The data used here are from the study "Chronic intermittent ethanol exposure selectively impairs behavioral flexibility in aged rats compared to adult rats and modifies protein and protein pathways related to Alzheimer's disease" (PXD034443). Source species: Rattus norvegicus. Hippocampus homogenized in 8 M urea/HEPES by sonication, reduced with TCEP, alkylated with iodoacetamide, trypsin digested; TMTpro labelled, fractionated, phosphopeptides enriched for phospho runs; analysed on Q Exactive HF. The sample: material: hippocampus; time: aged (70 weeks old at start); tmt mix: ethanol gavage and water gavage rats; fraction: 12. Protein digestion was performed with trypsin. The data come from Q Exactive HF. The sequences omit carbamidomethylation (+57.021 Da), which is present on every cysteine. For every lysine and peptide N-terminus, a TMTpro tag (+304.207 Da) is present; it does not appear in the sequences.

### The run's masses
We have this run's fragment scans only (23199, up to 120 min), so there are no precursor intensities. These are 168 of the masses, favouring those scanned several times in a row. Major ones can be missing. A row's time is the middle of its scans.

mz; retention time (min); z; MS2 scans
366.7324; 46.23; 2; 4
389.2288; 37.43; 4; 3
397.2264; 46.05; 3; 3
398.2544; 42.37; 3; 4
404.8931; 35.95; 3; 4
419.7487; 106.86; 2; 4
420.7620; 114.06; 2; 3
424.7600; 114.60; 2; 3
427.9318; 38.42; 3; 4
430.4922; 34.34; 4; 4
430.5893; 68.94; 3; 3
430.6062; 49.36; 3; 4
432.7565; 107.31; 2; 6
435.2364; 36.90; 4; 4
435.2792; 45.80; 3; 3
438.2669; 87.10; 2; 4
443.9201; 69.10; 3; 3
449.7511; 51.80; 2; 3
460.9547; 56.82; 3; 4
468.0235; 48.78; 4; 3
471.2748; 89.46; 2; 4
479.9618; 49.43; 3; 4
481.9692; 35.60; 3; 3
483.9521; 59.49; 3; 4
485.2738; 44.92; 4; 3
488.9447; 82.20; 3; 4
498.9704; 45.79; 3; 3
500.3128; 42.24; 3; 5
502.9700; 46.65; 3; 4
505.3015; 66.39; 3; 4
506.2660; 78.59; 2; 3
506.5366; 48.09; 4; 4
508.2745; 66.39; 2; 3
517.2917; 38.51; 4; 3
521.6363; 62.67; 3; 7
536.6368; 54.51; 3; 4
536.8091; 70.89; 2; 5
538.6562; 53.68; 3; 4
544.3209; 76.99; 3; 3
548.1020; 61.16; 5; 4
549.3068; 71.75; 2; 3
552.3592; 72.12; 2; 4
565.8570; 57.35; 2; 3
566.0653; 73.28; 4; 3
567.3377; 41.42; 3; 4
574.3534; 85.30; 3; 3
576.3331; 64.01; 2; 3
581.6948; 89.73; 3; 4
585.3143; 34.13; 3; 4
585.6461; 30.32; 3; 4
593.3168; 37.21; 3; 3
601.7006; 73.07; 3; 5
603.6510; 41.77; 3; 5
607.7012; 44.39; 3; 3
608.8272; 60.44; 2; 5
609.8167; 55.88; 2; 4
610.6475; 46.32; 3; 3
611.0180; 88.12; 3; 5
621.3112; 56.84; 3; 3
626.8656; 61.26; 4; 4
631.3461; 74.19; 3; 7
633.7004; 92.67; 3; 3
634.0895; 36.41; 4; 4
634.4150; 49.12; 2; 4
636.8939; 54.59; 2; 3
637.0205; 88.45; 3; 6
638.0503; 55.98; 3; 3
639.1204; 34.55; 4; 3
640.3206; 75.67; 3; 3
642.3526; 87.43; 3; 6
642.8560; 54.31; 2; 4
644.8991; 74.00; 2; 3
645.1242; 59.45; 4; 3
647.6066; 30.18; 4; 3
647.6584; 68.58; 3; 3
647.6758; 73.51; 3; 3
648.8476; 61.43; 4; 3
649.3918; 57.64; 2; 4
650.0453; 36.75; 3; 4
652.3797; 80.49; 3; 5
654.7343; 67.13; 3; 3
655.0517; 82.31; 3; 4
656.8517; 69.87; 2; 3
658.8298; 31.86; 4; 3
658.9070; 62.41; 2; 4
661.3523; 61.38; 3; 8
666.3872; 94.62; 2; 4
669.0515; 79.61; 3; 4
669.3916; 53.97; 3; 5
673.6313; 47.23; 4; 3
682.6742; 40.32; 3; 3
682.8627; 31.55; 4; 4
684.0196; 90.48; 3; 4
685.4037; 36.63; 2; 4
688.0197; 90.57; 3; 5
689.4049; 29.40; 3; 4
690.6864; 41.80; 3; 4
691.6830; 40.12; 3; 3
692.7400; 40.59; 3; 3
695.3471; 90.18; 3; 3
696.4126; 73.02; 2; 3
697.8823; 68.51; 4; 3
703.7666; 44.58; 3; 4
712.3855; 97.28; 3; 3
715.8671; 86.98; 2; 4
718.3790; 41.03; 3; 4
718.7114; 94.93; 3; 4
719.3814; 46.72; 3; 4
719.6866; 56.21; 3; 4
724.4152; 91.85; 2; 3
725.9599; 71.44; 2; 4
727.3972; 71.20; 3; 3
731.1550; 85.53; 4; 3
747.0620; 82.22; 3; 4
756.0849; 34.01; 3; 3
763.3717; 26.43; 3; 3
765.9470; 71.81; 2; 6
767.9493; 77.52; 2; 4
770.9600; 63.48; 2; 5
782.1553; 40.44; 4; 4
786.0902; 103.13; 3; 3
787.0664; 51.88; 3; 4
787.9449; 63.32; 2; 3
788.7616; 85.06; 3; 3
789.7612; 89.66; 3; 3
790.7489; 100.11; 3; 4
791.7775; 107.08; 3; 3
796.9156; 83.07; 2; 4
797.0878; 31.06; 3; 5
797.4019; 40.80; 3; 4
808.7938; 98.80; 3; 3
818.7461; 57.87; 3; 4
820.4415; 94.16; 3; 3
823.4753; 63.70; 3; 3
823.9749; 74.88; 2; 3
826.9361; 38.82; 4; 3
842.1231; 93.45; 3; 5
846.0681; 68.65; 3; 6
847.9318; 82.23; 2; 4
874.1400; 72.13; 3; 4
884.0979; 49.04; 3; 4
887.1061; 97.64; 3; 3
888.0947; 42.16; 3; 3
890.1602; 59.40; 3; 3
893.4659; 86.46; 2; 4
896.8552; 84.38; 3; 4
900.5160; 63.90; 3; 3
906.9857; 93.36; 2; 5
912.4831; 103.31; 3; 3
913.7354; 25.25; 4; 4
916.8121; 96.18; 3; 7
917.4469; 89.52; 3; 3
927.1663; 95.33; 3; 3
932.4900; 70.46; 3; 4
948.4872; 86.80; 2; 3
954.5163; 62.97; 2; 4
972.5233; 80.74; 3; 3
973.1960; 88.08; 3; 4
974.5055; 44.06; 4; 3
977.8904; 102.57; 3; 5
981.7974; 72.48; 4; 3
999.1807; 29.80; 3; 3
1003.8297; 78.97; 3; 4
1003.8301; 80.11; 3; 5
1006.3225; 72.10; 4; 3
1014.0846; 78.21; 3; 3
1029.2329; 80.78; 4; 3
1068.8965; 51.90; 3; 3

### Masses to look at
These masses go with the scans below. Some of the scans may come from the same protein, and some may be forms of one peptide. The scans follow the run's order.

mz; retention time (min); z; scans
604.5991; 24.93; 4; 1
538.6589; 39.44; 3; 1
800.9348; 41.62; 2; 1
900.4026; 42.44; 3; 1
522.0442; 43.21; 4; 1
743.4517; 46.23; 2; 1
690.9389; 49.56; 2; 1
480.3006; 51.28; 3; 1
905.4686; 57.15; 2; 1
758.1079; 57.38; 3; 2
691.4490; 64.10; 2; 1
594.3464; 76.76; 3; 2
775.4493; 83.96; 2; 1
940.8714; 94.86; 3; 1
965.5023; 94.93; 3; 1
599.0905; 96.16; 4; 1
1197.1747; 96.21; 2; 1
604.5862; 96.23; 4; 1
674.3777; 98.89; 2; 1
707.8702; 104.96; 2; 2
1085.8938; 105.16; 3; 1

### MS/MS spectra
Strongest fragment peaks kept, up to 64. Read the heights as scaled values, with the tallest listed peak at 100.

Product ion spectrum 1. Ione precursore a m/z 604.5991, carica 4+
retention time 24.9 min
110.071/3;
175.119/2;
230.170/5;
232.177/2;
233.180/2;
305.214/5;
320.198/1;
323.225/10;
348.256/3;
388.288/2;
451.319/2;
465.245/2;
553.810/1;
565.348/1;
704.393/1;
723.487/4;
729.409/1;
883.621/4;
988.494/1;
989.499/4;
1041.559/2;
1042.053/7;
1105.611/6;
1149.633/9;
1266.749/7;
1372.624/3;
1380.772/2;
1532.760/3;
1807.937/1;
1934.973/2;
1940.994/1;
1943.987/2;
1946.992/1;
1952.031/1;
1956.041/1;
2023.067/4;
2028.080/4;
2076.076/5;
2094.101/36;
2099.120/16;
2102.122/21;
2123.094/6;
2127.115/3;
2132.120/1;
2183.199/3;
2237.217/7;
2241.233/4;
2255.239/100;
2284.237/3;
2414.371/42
Fragment annotation: 451.32 y1 +K; 883.62 y2 +K; 565.35 y4++ +MD; 1266.75 y5 +H; 465.25 b1 +C; 1149.63 b4 +HKD; 1532.76 b7 +HMD; 110.07 imm. H; 305.21 whole tag
Peptide: CHKDHMDKK 90%

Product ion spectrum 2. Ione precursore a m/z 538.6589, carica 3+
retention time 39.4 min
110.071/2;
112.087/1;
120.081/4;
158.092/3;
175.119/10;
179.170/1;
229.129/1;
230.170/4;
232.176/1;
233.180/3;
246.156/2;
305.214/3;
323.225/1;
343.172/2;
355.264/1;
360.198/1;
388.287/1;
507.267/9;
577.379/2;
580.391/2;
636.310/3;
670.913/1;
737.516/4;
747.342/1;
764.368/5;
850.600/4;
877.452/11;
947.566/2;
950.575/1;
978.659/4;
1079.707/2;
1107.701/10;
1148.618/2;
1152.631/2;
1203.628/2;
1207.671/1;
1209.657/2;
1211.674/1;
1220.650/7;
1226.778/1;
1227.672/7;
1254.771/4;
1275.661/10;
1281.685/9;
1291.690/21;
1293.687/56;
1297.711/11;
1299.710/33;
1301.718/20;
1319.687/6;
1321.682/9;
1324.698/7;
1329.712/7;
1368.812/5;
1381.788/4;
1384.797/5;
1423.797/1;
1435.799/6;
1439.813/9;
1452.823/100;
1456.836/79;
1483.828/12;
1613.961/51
Fragment annotation: 175.12 y1 +R; 246.16 y2 +A; 360.20 y3 +N; 507.27 y4 +F; 636.31 y5 +E; 764.37 y6 +Q; 877.45 y7 +L; 737.52 b1 +K; 850.60 b2 +L; 978.66 b3 +Q; 1107.70 b4 +E; 1254.77 b5 +F; 1368.81 b6 +N; 158.09 y1-NH3; 229.13 y2-NH3; 343.17 y3-NH3; 747.34 y6-NH3; 1079.71 a4; 1226.78 a5; 1613.96 prec; 112.09 imm. R-NH3; 120.08 imm. F; 305.21 whole tag
Peptide: KLQEFNAR 90%

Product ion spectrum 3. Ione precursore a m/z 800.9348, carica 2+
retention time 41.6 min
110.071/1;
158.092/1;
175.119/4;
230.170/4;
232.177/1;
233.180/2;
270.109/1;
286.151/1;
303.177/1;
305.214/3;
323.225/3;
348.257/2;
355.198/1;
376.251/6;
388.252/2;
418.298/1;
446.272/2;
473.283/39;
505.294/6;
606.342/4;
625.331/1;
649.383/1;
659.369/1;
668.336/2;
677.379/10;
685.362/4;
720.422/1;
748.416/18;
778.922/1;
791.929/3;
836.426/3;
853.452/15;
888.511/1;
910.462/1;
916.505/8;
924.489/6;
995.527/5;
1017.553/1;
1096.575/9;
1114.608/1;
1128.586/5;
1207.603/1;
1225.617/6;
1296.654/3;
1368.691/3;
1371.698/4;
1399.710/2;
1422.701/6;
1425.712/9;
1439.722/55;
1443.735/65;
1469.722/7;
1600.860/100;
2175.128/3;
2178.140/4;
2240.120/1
Fragment annotation: 175.12 y1 +R; 303.18 y3 +AG; 473.28 y5 +GL; 685.36 y7 +PD; 853.45 y9 +PA; 924.49 y10 +A; 995.53 y11 +A; 1096.58 y12 +T; 1225.62 y13 +E; 376.25 b1 +A; 505.29 b2 +E; 606.34 b3 +T; 677.38 b4 +A; 748.42 b5 +A; 916.51 b7 +PA; 1128.59 b9 +PD; 158.09 y1-NH3; 286.15 y3-NH3; 668.34 y7-NH3; 836.43 y9-NH3; 1207.60 y13-H2O; 659.37 b4-H2O; 348.26 a1; 649.38 a4; 720.42 a5; 888.51 a7; 791.93 prec-H2O++; 1600.86 prec; 270.11 int. PDG; 305.21 whole tag
Peptide: AETAAPAPDGLAGR 99%

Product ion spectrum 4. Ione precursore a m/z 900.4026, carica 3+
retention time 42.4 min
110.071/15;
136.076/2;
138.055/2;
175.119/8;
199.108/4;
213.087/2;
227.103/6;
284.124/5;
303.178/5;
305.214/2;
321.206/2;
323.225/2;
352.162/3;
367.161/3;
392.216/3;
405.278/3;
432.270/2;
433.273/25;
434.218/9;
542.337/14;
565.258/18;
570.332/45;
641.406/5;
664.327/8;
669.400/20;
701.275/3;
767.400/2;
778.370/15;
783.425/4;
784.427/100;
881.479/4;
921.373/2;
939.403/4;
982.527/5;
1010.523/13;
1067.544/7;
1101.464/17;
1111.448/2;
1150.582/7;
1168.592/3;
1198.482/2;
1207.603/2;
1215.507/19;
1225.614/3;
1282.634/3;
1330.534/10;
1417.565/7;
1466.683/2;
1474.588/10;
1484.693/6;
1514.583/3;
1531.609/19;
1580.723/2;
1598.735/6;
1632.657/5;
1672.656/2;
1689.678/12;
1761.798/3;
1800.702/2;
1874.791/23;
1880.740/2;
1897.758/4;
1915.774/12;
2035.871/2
Fragment annotation: 175.12 y1 +R; 303.18 y2 +Q; 434.22 y3 +M; 565.26 y4 +M; 664.33 y5 +V; 778.37 y6 +N; 1101.46 y8 +YC; 1215.51 y9 +N; 1330.53 y10 +D; 1417.57 y11 +S; 1474.59 y12 +G; 1531.61 y13 +G; 1632.66 y14 +T; 1689.68 y15 +G; 1915.77 y17 +PE; 433.27 b1 +Q; 570.33 b2 +H; 669.40 b3 +V; 784.43 b4 +D; 881.48 b5 +P; 1010.52 b6 +E; 1067.54 b7 +G; 1168.59 b8 +T; 1225.61 b9 +G; 1282.63 b10 +G; 1484.69 b12 +SD; 1598.74 b13 +N; 1761.80 b14 +Y; 2035.87 b16 +CN; 921.37 y7-NH3; 1198.48 y9-NH3; 1514.58 y13-NH3; 1672.66 y15-NH3; 1800.70 y16-H2O; 1897.76 y17-H2O; 767.40 b4-NH3; 1150.58 b8-H2O; 1207.60 b9-H2O; 1466.68 b12-H2O; 1580.72 b13-H2O; 405.28 a1; 542.34 a2; 641.41 a3; 982.53 a6; 199.11 int. PE-CO; 213.09 int. DP; 227.10 int. PE; 284.12 int. PEG; 352.16 int. HVD; 110.07 imm. H; 136.08 imm. Y; 305.21 whole tag
Peptide: QHVDPEGTGGSDNYCNVMMQR 99%

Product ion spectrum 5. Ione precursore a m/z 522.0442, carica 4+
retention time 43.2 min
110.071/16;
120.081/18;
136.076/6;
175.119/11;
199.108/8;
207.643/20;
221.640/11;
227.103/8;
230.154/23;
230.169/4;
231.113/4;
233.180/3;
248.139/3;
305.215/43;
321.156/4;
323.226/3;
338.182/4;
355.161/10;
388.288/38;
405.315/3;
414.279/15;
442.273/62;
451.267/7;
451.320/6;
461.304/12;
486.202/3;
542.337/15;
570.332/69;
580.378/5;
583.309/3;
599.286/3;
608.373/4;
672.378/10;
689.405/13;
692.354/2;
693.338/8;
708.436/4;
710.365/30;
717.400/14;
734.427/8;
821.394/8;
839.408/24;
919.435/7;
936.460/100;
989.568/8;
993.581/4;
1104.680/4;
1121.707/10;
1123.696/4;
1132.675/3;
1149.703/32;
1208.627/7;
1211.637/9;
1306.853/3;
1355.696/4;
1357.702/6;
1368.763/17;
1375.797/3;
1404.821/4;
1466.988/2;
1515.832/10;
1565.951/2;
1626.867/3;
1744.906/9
Fragment annotation: 175.12 y1 +R; 338.18 y2 +Y; 451.27 y3 +L; 710.37 y5 +QM; 839.41 y6 +E; 936.46 y7 +P; 1368.76 y8 +K; 1515.83 y9 +F; 442.27 b1 +H; 221.64 b1++; 570.33 b2 +Q; 717.40 b3 +F; 1149.70 b4 +K; 1375.80 b6 +PE; 321.16 y2-NH3; 693.34 y5-NH3; 821.39 y6-H2O; 919.44 y7-NH3; 1626.87 y10-NH3; 1132.68 b4-NH3; 414.28 a1; 542.34 a2; 689.41 a3; 1121.71 a4; 199.11 int. PE-CO; 227.10 int. PE; 355.16 int. PEQ; 486.20 int. PEQM; 580.38 int. FK; 599.29 int. PEQML; 708.44 int. QFK; 110.07 imm. H; 120.08 imm. F; 136.08 imm. Y; 305.22 whole tag
Peptide: HQFKPEQMLYR 99%

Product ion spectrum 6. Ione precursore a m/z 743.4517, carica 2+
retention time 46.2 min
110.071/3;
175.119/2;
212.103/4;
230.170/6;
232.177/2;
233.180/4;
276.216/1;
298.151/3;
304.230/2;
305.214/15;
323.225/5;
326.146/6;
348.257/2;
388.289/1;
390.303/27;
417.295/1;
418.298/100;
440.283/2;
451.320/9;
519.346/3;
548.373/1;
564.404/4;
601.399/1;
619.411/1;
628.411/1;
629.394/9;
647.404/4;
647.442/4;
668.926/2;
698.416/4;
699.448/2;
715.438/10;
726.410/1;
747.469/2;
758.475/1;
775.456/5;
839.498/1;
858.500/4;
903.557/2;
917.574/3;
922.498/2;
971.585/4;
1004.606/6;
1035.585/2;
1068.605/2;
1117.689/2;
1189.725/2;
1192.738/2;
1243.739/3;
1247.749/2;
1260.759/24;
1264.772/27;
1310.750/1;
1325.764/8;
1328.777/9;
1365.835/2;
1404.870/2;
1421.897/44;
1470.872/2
Fragment annotation: 451.32 y1 +K; 564.40 y2 +I; 839.50 y4 +QM(ox); 1068.61 y6 +TQ; 418.30 b1 +L; 519.35 b2 +T; 647.40 b3 +Q; 775.46 b4 +Q; 922.50 b5 +M(ox); 1035.59 b6 +I; 647.44 y3-CH4SO; 903.56 y5-CH4SO; 1004.61 y6-CH4SO; 629.39 b3-H2O; 858.50 b5-CH4SO; 971.59 b6-CH4SO; 390.30 a1; 619.41 a3; 747.47 a4; 305.21 whole tag
Peptide: LTQQM(ox)IK 99%

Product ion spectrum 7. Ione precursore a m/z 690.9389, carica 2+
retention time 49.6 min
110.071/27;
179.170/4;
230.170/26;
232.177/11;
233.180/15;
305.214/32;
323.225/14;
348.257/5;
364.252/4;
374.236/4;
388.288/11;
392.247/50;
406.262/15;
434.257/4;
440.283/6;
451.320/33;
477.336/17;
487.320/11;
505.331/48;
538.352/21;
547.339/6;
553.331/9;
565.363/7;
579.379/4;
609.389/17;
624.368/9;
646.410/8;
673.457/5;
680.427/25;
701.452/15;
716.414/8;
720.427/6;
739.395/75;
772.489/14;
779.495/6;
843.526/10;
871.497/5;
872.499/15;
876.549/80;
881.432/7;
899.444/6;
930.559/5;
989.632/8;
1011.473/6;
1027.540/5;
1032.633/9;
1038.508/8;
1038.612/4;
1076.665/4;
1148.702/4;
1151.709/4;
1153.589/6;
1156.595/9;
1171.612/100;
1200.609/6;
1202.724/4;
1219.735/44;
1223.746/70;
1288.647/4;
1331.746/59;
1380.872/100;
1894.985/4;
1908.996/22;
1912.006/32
Fragment annotation: 451.32 y1 +K; 538.35 y2 +S; 609.39 y3 +A; 680.43 y4 +A; 779.50 y5 +V; 876.55 y6 +P; 989.63 y7 +I; 392.25 b1 +S; 505.33 b2 +I; 701.45 b4 +PV; 772.49 b5 +A; 843.53 b6 +A; 930.56 b7 +S; 487.32 b2-H2O; 364.25 a1; 477.34 a2; 673.46 a4; 1380.87 prec; 305.21 whole tag
Peptide: SIPVAASK 99%

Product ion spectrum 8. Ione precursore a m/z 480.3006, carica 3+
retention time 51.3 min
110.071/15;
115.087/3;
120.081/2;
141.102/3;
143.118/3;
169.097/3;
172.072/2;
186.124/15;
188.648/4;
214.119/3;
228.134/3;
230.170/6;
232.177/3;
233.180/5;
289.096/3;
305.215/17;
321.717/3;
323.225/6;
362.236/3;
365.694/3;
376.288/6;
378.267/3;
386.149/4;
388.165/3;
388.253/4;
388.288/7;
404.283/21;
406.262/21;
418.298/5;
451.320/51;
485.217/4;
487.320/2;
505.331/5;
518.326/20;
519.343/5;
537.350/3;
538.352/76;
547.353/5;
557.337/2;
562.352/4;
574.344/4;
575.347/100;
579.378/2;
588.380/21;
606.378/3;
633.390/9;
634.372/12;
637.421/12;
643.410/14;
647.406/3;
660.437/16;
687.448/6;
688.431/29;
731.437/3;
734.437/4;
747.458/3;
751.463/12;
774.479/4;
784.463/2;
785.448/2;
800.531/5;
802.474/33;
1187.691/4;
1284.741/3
Fragment annotation: 451.32 y1 +K; 538.35 y2 +S; 637.42 y3 +V; 751.46 y4 +N; 404.28 b1 +V; 518.33 b2 +N; 575.35 b3 +G; 688.43 b4 +I; 802.47 b5 +N; 734.44 y4-NH3; 557.34 b3-H2O; 784.46 b5-H2O; 785.45 b5-NH3; 376.29 a1; 547.35 a3; 660.44 a4; 774.48 a5; 172.07 int. NG; 186.12 int. NV-CO; 214.12 int. NV; 228.13 int. IN; 305.22 whole tag
Peptide: VNGINVSK 99%

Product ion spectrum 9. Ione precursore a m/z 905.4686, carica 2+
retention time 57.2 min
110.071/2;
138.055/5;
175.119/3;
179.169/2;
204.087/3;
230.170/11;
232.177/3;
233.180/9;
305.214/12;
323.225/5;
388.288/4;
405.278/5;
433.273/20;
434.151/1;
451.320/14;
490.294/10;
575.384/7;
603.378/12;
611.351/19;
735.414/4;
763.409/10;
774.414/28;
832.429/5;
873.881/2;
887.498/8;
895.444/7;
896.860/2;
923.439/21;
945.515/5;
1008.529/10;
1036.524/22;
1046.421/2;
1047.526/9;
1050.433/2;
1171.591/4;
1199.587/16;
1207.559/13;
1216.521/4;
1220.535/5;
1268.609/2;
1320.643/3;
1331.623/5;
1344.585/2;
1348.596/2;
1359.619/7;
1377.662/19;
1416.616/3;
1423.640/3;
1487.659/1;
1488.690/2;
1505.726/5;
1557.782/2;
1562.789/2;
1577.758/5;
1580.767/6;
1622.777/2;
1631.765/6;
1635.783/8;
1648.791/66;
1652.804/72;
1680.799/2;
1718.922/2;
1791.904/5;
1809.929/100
Fragment annotation: 451.32 y1 +K; 611.35 y2 +C; 774.41 y3 +Y; 887.50 y4 +I; 1047.53 y5 +C; 1207.56 y6 +C; 1320.64 y7 +L; 1377.66 y8 +G; 433.27 b1 +Q; 490.29 b2 +G; 603.38 b3 +L; 763.41 b4 +C; 923.44 b5 +C; 1036.52 b6 +I; 1199.59 b7 +Y; 1359.62 b8 +C; 405.28 a1; 575.38 a3; 735.41 a4; 895.44 a5; 1008.53 a6; 1171.59 a7; 1331.62 a8; 1809.93 prec; 434.15 int. LCC; 305.21 whole tag
Peptide: QGLCCIYCK 99%

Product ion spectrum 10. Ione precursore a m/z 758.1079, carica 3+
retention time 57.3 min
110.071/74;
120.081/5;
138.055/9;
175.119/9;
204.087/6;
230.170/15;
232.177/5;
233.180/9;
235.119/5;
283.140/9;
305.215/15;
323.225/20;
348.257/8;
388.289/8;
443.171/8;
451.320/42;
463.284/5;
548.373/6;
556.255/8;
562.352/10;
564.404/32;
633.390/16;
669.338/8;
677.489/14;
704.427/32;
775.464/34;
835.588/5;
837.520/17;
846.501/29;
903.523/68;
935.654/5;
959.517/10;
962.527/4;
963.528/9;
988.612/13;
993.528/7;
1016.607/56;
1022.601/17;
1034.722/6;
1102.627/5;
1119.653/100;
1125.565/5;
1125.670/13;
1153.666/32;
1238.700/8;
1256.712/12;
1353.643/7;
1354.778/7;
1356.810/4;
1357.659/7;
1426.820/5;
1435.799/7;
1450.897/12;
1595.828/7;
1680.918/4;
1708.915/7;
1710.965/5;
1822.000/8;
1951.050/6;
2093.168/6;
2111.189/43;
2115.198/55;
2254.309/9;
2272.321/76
Fragment annotation: 451.32 y1 +K; 564.40 y2 +I; 677.49 y3 +I; 837.52 y4 +C; 1022.60 y6 +GQ; 1119.65 y7 +P; 1256.71 y8 +H; 1426.82 y10 +GL; 1710.97 y14; 463.28 b2 +GT; 562.35 b3 +V; 633.39 b4 +A; 704.43 b5 +A; 775.46 b6 +A; 846.50 b7 +A; 903.52 b8 +G; 1016.61 b9 +L; 1153.67 b10 +H; 1435.80 b13 +PGQ; 1595.83 b14 +C; 1708.92 b15 +I; 1822.00 b16 +I; 1102.63 y7-NH3; 988.61 a9; 1125.67 a10; 1680.92 a15; 2272.32 prec; 235.12 int. HP; 283.14 int. PGQ; 443.17 int. PGQC; 556.26 int. PGQCI; 669.34 int. PGQCII; 110.07 imm. H; 305.22 whole tag
Peptide: GTVAAAAGLHPGQCIIK 99%

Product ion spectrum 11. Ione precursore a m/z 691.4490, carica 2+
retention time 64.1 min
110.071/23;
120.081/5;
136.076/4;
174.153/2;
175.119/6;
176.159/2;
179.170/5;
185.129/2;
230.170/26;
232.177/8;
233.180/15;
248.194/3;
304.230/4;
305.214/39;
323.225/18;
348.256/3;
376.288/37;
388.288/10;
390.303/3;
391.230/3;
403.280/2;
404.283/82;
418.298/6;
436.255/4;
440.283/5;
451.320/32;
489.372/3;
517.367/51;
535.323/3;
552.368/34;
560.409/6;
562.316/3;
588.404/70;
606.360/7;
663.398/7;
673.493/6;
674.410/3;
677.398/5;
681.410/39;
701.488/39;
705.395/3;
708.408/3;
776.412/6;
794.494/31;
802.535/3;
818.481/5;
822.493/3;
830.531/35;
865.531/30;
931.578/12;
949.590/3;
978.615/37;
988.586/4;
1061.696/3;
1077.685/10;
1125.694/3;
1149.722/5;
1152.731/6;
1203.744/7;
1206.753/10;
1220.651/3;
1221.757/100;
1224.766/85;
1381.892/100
Fragment annotation: 451.32 y1 +K; 552.37 y2 +T; 681.41 y3 +E; 794.49 y4 +I; 865.53 y5 +A; 978.62 y6 +L; 404.28 b1 +V; 517.37 b2 +L; 588.40 b3 +A; 701.49 b4 +I; 830.53 b5 +E; 931.58 b6 +T; 663.40 y3-H2O; 376.29 a1; 489.37 a2; 560.41 a3; 673.49 a4; 802.54 a5; 1381.89 prec; 185.13 int. LA; 305.21 whole tag
Peptide: VLAIETK 99%

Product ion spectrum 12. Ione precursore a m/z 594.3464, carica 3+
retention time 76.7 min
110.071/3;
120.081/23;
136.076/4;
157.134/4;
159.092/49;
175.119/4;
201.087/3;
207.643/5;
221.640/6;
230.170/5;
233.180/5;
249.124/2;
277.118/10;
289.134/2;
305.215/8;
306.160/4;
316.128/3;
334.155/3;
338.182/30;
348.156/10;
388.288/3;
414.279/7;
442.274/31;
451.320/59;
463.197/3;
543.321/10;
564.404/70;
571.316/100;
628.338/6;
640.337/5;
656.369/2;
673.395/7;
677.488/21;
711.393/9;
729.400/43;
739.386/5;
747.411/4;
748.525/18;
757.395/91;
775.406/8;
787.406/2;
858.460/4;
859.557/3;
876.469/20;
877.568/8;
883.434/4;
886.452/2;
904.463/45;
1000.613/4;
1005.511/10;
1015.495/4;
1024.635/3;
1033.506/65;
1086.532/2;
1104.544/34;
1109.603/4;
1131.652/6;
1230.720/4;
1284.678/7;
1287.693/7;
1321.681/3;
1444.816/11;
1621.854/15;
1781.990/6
Fragment annotation: 451.32 y1 +K; 564.40 y2 +L; 677.49 y3 +I; 748.53 y4 +A; 877.57 y5 +E; 1024.64 y6 +F; 442.27 b1 +H; 221.64 b1++; 571.32 b2 +E; 757.40 b3 +W; 904.46 b4 +F; 1033.51 b5 +E; 1104.54 b6 +A; 859.56 y5-H2O; 739.39 b3-H2O; 886.45 b4-H2O; 1015.50 b5-H2O; 1086.53 b6-H2O; 414.28 a1; 543.32 a2; 729.40 a3; 876.47 a4; 1005.51 a5; 201.09 int. EA; 249.12 int. FE-CO; 277.12 int. FE; 306.16 int. WF-CO; 316.13 int. EW; 334.16 int. WF; 348.16 int. FEA; 463.20 int. EWF; 110.07 imm. H; 120.08 imm. F; 159.09 imm. W; 305.22 whole tag
Peptide: HEWFEAILK 99%

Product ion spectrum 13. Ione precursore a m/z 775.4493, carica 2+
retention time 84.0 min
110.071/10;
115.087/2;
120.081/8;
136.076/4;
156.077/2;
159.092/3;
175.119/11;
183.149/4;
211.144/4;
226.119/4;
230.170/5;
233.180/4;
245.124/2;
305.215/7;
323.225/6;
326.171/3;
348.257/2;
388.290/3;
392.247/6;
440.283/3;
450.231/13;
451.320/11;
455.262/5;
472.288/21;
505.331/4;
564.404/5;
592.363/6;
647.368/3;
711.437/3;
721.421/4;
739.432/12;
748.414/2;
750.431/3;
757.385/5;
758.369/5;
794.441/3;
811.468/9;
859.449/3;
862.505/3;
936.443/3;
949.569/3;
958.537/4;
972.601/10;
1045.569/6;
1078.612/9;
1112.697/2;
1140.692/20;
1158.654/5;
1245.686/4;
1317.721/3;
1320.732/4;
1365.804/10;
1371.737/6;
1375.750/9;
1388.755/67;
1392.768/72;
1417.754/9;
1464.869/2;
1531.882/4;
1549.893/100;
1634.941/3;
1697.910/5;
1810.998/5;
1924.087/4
Fragment annotation: 175.12 y1 +R; 472.29 y4 +PLS; 811.47 y7 +PLE; 958.54 y8 +F; 1045.57 y9 +S; 1158.65 y10 +L; 392.25 b1 +S; 505.33 b2 +L; 592.36 b3 +S; 739.43 b4 +F; 949.57 b6 +PL; 1078.61 b7 +E; 245.12 y2-NH3; 455.26 y4-NH3; 794.44 y7-NH3; 721.42 b4-H2O; 711.44 a4; 1549.89 prec; 120.08 imm. F; 305.22 whole tag
Peptide: SLSFPLEPLSR 99%

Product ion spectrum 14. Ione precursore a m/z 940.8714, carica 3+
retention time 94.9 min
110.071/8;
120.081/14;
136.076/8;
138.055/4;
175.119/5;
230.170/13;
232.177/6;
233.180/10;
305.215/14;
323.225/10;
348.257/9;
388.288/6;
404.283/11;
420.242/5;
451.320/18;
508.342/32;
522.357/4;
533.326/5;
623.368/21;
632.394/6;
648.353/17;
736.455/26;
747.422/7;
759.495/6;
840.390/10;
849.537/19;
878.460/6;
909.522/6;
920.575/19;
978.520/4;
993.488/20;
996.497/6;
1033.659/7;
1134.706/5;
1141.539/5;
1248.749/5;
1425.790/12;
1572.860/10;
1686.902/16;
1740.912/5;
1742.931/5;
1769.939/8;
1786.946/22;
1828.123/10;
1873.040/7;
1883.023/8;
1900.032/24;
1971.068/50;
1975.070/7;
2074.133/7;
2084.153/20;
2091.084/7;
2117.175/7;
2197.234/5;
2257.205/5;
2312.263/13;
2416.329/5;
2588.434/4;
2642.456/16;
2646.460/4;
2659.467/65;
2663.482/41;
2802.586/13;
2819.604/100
Fragment annotation: 451.32 y1 +K; 508.34 y2 +G; 623.37 y3 +D; 736.46 y4 +I; 849.54 y5 +I; 920.58 y6 +A; 1033.66 y7 +L; 1134.71 y8 +T; 1248.75 y9 +N; 1828.12 y11 +KF; 404.28 b1 +V; 533.33 b2 +E; 648.35 b3 +D; 747.42 b4 +V; 878.46 b5 +M; 993.49 b6 +D; 1425.79 b7 +K; 1572.86 b8 +F; 1686.90 b9 +N; 1769.94 b10-H2O; 1883.02 b11-H2O; 120.08 imm. F; 305.22 whole tag
Peptide: VEDVMDKFNTLAIIDGK 99%

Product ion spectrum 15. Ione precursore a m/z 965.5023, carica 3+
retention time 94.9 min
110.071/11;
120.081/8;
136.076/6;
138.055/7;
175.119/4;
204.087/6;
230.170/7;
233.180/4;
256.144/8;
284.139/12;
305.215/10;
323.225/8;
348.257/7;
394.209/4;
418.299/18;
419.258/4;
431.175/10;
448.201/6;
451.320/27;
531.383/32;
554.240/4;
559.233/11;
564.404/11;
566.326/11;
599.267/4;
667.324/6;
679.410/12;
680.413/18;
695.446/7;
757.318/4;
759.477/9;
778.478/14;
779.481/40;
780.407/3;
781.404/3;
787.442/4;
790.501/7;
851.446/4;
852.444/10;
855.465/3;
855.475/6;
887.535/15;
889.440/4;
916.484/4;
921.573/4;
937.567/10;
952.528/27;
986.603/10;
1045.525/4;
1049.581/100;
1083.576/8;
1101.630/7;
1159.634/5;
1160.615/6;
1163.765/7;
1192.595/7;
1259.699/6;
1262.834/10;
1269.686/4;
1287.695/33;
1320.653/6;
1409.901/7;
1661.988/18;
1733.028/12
Fragment annotation: 451.32 y1 +K; 564.40 y2 +I; 695.45 y3 +M; 855.48 y4 +C; 952.53 y5 +P; 1049.58 y6 +P; 418.30 b1 +L; 531.38 b2 +L; 759.48 b4 +PM; 887.54 b5 +Q; 986.60 b6 +V; 1101.63 b7 +D; 1287.70 b9 +GE; 1160.62 y7-NH3; 1269.69 b9-H2O; 1259.70 a9; 256.14 int. PW-CO; 284.14 int. PW; 431.18 int. PWM(ox); 559.23 int. PWM(ox)Q; 599.27 int. PPCMI; 305.22 whole tag
Peptide: LLPMQVDGEPWM(ox)QPPCMIK 99%

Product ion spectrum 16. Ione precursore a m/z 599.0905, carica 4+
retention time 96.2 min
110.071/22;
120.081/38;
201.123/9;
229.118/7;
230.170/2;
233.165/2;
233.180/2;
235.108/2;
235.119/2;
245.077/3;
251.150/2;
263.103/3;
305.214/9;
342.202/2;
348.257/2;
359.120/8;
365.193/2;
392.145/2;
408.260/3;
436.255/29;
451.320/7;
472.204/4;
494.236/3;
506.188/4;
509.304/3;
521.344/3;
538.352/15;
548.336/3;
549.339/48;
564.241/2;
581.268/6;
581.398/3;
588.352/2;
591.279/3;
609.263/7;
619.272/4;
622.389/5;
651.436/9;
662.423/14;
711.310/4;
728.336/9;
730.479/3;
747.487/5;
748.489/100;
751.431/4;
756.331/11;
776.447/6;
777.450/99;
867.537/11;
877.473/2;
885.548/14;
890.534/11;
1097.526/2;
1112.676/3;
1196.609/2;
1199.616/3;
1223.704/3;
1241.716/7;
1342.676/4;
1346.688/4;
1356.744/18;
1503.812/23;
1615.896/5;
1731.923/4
Fragment annotation: 451.32 y1 +K; 538.35 y2 +S; 651.44 y3 +L; 748.49 y4 +P; 885.55 y5 +H; 1112.68 y7 +NL; 1241.72 y8 +E; 1356.74 y9 +D; 1503.81 y10 +F; 1731.92 y12 +DI; 436.26 b1 +M; 549.34 b2 +L; 662.42 b3 +L; 777.45 b4 +D; 890.53 b5 +I; 730.48 y4-H2O; 867.54 y5-H2O; 1223.70 y8-H2O; 408.26 a1; 521.34 a2; 201.12 int. LS; 229.12 int. LD; 235.11 int. FD-CO; 235.12 int. HP; 245.08 int. DE; 251.15 int. LH; 263.10 int. FD; 342.20 int. LLD; 359.12 int. DEN; 365.19 int. NLH; 392.15 int. FDE; 472.20 int. DENL; 494.24 int. ENLH; 506.19 int. FDEN; 110.07 imm. H; 120.08 imm. F; 305.21 whole tag
Peptide: MLLDIFDENLHPLSK 99%

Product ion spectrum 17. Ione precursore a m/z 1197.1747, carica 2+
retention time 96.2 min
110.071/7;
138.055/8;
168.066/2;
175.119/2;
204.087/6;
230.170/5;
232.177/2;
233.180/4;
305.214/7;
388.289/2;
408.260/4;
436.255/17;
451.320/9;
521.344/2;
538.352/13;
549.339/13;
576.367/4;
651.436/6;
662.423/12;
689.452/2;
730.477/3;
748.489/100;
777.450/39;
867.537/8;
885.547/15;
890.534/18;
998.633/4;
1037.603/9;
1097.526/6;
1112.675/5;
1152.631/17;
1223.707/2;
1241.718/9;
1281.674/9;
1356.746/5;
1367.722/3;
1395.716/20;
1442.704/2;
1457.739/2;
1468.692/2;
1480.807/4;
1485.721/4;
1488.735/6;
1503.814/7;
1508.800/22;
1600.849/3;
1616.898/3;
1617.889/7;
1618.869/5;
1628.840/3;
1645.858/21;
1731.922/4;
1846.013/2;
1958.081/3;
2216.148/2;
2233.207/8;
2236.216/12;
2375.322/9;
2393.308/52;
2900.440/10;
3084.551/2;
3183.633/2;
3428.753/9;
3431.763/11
Same neutral mass as scan 16, at another charge and at about the same time. The peaks in common include that scan's y3, y4, y5, y7, y8, y9, y10 and y12.
Fragment annotation: 451.32 y1 +K; 538.35 y2 +S; 651.44 y3 +L; 748.49 y4 +P; 885.55 y5 +H; 998.63 y6 +L; 1112.68 y7 +N; 1241.72 y8 +E; 1356.75 y9 +D; 1503.81 y10 +F; 1616.90 y11 +I; 1731.92 y12 +D; 1958.08 y14 +LL; 436.26 b1 +M; 549.34 b2 +L; 662.42 b3 +L; 777.45 b4 +D; 890.53 b5 +I; 1037.60 b6 +F; 1152.63 b7 +D; 1281.67 b8 +E; 1395.72 b9 +N; 1508.80 b10 +L; 1645.86 b11 +H; 730.48 y4-H2O; 867.54 y5-H2O; 1223.71 y8-H2O; 1628.84 b11-NH3; 408.26 a1; 521.34 a2; 1367.72 a9; 1480.81 a10; 110.07 imm. H; 305.21 whole tag
Peptide: MLLDIFDENLHPLSK 99%

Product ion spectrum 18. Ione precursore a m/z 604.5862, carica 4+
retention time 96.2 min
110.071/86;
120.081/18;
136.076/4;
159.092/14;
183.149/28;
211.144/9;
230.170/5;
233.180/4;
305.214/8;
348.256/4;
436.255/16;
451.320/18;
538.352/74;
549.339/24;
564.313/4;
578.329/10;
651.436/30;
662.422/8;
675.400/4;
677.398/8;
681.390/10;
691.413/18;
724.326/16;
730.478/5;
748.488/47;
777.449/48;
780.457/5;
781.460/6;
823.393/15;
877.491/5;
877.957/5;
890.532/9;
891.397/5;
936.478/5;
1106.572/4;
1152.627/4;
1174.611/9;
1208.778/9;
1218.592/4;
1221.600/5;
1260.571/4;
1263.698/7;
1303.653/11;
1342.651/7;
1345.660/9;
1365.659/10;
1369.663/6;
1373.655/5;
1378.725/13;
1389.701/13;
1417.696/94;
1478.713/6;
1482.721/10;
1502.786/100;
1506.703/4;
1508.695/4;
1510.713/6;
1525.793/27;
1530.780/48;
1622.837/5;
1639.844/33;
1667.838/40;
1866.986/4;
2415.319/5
Relative to scan 17, this peptide measures about 21.98 Da heavier. Recurring here: scan 17's b3, b4, b5, b7, y1, y2, y3 and y4. Shifted by that mass: that scan's b8 to 1303.65, b9 to 1417.70, b10 to 1530.78, b11 to 1667.84, y8 to 1263.70.
Fragment annotation: 451.32 y1 +K; 538.35 y2 +S; 651.44 y3 +L; 748.49 y4 +P; 1263.70 y8; 1378.73 y9 +D; 1525.79 y10 +F; 1866.99 y13 +LDI; 436.26 b1 +M; 549.34 b2 +L; 662.42 b3 +L; 777.45 b4 +D; 890.53 b5 +I; 1152.63 b7 +FD; 1303.65 b8 +E(na); 1417.70 b9 +N; 1530.78 b10 +L; 1667.84 b11 +H; 730.48 y4-H2O; 1389.70 a9; 1502.79 a10; 1639.84 a11; 2415.32 prec; 183.15 int. PL-CO; 211.14 int. PL; 110.07 imm. H; 120.08 imm. F; 305.21 whole tag
Peptide: MLLDIFDENLHPLSK with a sodium ion in place of a proton (+21.982 Da) (unlocalised) 90%

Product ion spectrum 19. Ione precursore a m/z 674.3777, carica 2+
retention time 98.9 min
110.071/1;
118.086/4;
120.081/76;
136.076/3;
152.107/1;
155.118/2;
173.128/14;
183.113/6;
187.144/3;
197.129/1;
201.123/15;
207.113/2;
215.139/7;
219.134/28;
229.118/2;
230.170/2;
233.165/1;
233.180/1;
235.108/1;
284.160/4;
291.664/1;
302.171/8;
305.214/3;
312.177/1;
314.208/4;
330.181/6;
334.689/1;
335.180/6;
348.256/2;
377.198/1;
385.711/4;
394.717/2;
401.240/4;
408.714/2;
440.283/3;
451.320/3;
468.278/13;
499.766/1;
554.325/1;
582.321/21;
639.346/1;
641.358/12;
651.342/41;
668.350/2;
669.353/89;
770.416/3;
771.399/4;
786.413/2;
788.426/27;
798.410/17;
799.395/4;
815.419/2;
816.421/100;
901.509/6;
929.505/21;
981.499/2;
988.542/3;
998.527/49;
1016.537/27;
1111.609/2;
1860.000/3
Fragment annotation: 118.09 y1 +V; 219.13 y2 +T; 468.28 b1 +Y; 582.32 b2 +N; 669.35 b3 +S; 816.42 b4 +F; 929.51 b5 +I; 1016.54 b6 +S; 201.12 y2-H2O; 314.21 y3-H2O; 401.24 y4-H2O; 651.34 b3-H2O; 798.41 b4-H2O; 799.40 b4-NH3; 998.53 b6-H2O; 1111.61 b7-H2O; 440.28 a1; 554.33 a2; 641.36 a3; 788.43 a4; 901.51 a5; 988.54 a6; 187.14 int. LT-CO; 197.13 int. LT-H2O; 207.11 int. SF-CO; 215.14 int. LT; 235.11 int. SF; 284.16 int. SLT-H2O; 302.17 int. SLT; 120.08 imm. F; 136.08 imm. Y; 305.21 whole tag
Peptide: YNSFISLTV 99%

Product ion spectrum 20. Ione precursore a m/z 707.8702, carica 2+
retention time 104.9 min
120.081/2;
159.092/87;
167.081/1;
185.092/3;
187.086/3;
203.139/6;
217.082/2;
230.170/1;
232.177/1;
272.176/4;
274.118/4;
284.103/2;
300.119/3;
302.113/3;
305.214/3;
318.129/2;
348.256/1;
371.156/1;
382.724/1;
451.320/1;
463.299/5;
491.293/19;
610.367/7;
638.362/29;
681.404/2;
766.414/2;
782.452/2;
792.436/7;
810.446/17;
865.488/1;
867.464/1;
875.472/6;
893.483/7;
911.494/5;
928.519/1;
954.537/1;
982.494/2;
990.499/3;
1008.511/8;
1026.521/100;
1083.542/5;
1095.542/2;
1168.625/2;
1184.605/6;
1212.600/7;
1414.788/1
Fragment annotation: 203.14 y2 +IA; 491.29 b1 +W; 638.36 b2 +F; 810.45 b4 +AT; 911.49 b5 +T; 1026.52 b6 +D; 1212.60 b7 +W; 792.44 b4-H2O; 893.48 b5-H2O; 1008.51 b6-H2O; 463.30 a1; 610.37 a2; 681.40 a3; 782.45 a4; 1184.61 a7; 217.08 int. TD; 274.12 int. DW-CO; 300.12 int. TTD-H2O; 302.11 int. DW; 318.13 int. TTD; 120.08 imm. F; 159.09 imm. W; 305.21 whole tag
Peptide: WFATTDWIA 99%

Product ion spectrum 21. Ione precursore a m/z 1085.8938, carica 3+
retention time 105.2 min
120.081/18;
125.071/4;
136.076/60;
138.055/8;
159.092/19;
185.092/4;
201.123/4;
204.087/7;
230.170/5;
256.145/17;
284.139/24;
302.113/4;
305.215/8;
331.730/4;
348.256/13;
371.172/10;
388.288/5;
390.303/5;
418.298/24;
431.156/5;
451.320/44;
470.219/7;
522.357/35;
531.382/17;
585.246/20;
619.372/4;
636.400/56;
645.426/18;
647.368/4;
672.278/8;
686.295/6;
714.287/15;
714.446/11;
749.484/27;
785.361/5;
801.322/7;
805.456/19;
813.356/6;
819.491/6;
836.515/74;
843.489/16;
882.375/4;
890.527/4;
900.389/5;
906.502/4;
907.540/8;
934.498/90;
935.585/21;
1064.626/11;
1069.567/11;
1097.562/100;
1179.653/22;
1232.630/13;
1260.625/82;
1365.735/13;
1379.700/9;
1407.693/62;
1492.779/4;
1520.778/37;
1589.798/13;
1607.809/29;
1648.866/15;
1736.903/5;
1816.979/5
Fragment annotation: 451.32 y1 +K; 522.36 y2 +A; 636.40 y3 +N; 749.48 y4 +L; 836.52 y5 +S; 935.59 y6 +V; 1064.63 y7 +E; 1179.65 y8 +D; 1365.74 y9 +W; 1648.87 y11 +PW; 418.30 b1 +I; 531.38 b2 +L; 645.43 b3 +N; 805.46 b4 +C; 934.50 b5 +E; 1097.56 b6 +Y; 1260.63 b7 +Y; 1407.69 b8 +F; 1520.78 b9 +I; 1607.81 b10 +S; 619.37 y3-NH3; 819.49 y5-NH3; 1589.80 b10-H2O; 390.30 a1; 906.50 a5; 1069.57 a6; 1232.63 a7; 1379.70 a8; 1492.78 a9; 185.09 int. SP; 201.12 int. IS; 256.15 int. PW-CO; 284.14 int. PW; 302.11 int. WD; 371.17 int. SPW; 431.16 int. WDE; 470.22 int. PWW; 585.25 int. PWWD; 714.29 int. PWWDE; 813.36 int. PWWDEV; 120.08 imm. F; 136.08 imm. Y; 159.09 imm. W; 305.22 whole tag
Peptide: ILNCEYYFISPWWDEVSLNAK 99%

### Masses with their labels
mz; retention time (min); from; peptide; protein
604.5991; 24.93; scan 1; CHKDHMDKK; Rock2
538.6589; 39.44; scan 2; KLQEFNAR; Camk4
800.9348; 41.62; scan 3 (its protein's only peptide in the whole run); AETAAPAPDGLAGR; Dpy19l1 (rests on one peptide)
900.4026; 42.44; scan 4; QHVDPEGTGGSDNYCNVMMQR; Rnase4
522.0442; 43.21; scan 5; HQFKPEQMLYR; Prex2
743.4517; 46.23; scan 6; LTQQM(ox)IK; Rock2
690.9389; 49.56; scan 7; SIPVAASK; Tubgcp2
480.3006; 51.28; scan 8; VNGINVSK; Prex2
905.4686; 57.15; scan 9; QGLCCIYCK; Dgkg
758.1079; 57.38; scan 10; GTVAAAAGLHPGQCIIK; Prex2
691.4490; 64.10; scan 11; VLAIETK; Tubgcp2
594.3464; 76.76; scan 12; HEWFEAILK; Prex2
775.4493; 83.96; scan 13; SLSFPLEPLSR; Ccny
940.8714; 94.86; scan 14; VEDVMDKFNTLAIIDGK; Prex2
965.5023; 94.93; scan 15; LLPMQVDGEPWM(ox)QPPCMIK; Dgkg
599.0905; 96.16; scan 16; MLLDIFDENLHPLSK; Ccny
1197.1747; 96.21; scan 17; MLLDIFDENLHPLSK; Ccny
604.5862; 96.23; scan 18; MLLDIFDENLHPLSK + a sodium ion in place of a proton (+21.982 Da) (site open); Ccny
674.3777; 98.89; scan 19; YNSFISLTV; Prkar1b
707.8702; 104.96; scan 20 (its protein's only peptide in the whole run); WFATTDWIA; Prkacb (or a close relative) (rests on one peptide)
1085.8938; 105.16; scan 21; ILNCEYYFISPWWDEVSLNAK; Camk4

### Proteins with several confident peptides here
- Scans 1 and 6: 2 peptides of Rho-associated protein kinase 2 (Rock2, Q62868). These scans cover residues 1077-1083 and 1300-1308 of its 1388 residues.
- Scans 2 and 21: 2 peptides of Calcium/calmodulin-dependent protein kinase type IV (Camk4, P13234). These scans cover residues 250-270 and 312-319 of its 474 residues.
- Scans 5, 8, 10, 12 and 14: 5 peptides of Phosphatidylinositol-3,4,5-trisphosphate-dependent Rac exchange factor 2 (Prex2, A0ABK0L6V7). These scans cover residues 342-350, 443-453, 697-721 and 780-796 of its 1598 residues.
- Scans 7 and 11: 2 peptides of Gamma-tubulin complex component (Tubgcp2, A6HXD6). These scans cover residues 121-128 and 589-595 of its 905 residues.
- Scans 9 and 15: 2 peptides of Diacylglycerol kinase gamma (Dgkg, P49620). These scans cover residues 295-303 and 740-758 of its 788 residues.
- Scans 13, 16, 17 and 18: 2 peptides of Cyclin Y (Ccny, A0A8I5ZU57). These scans cover residues 140-154 and 286-296 of its 341 residues.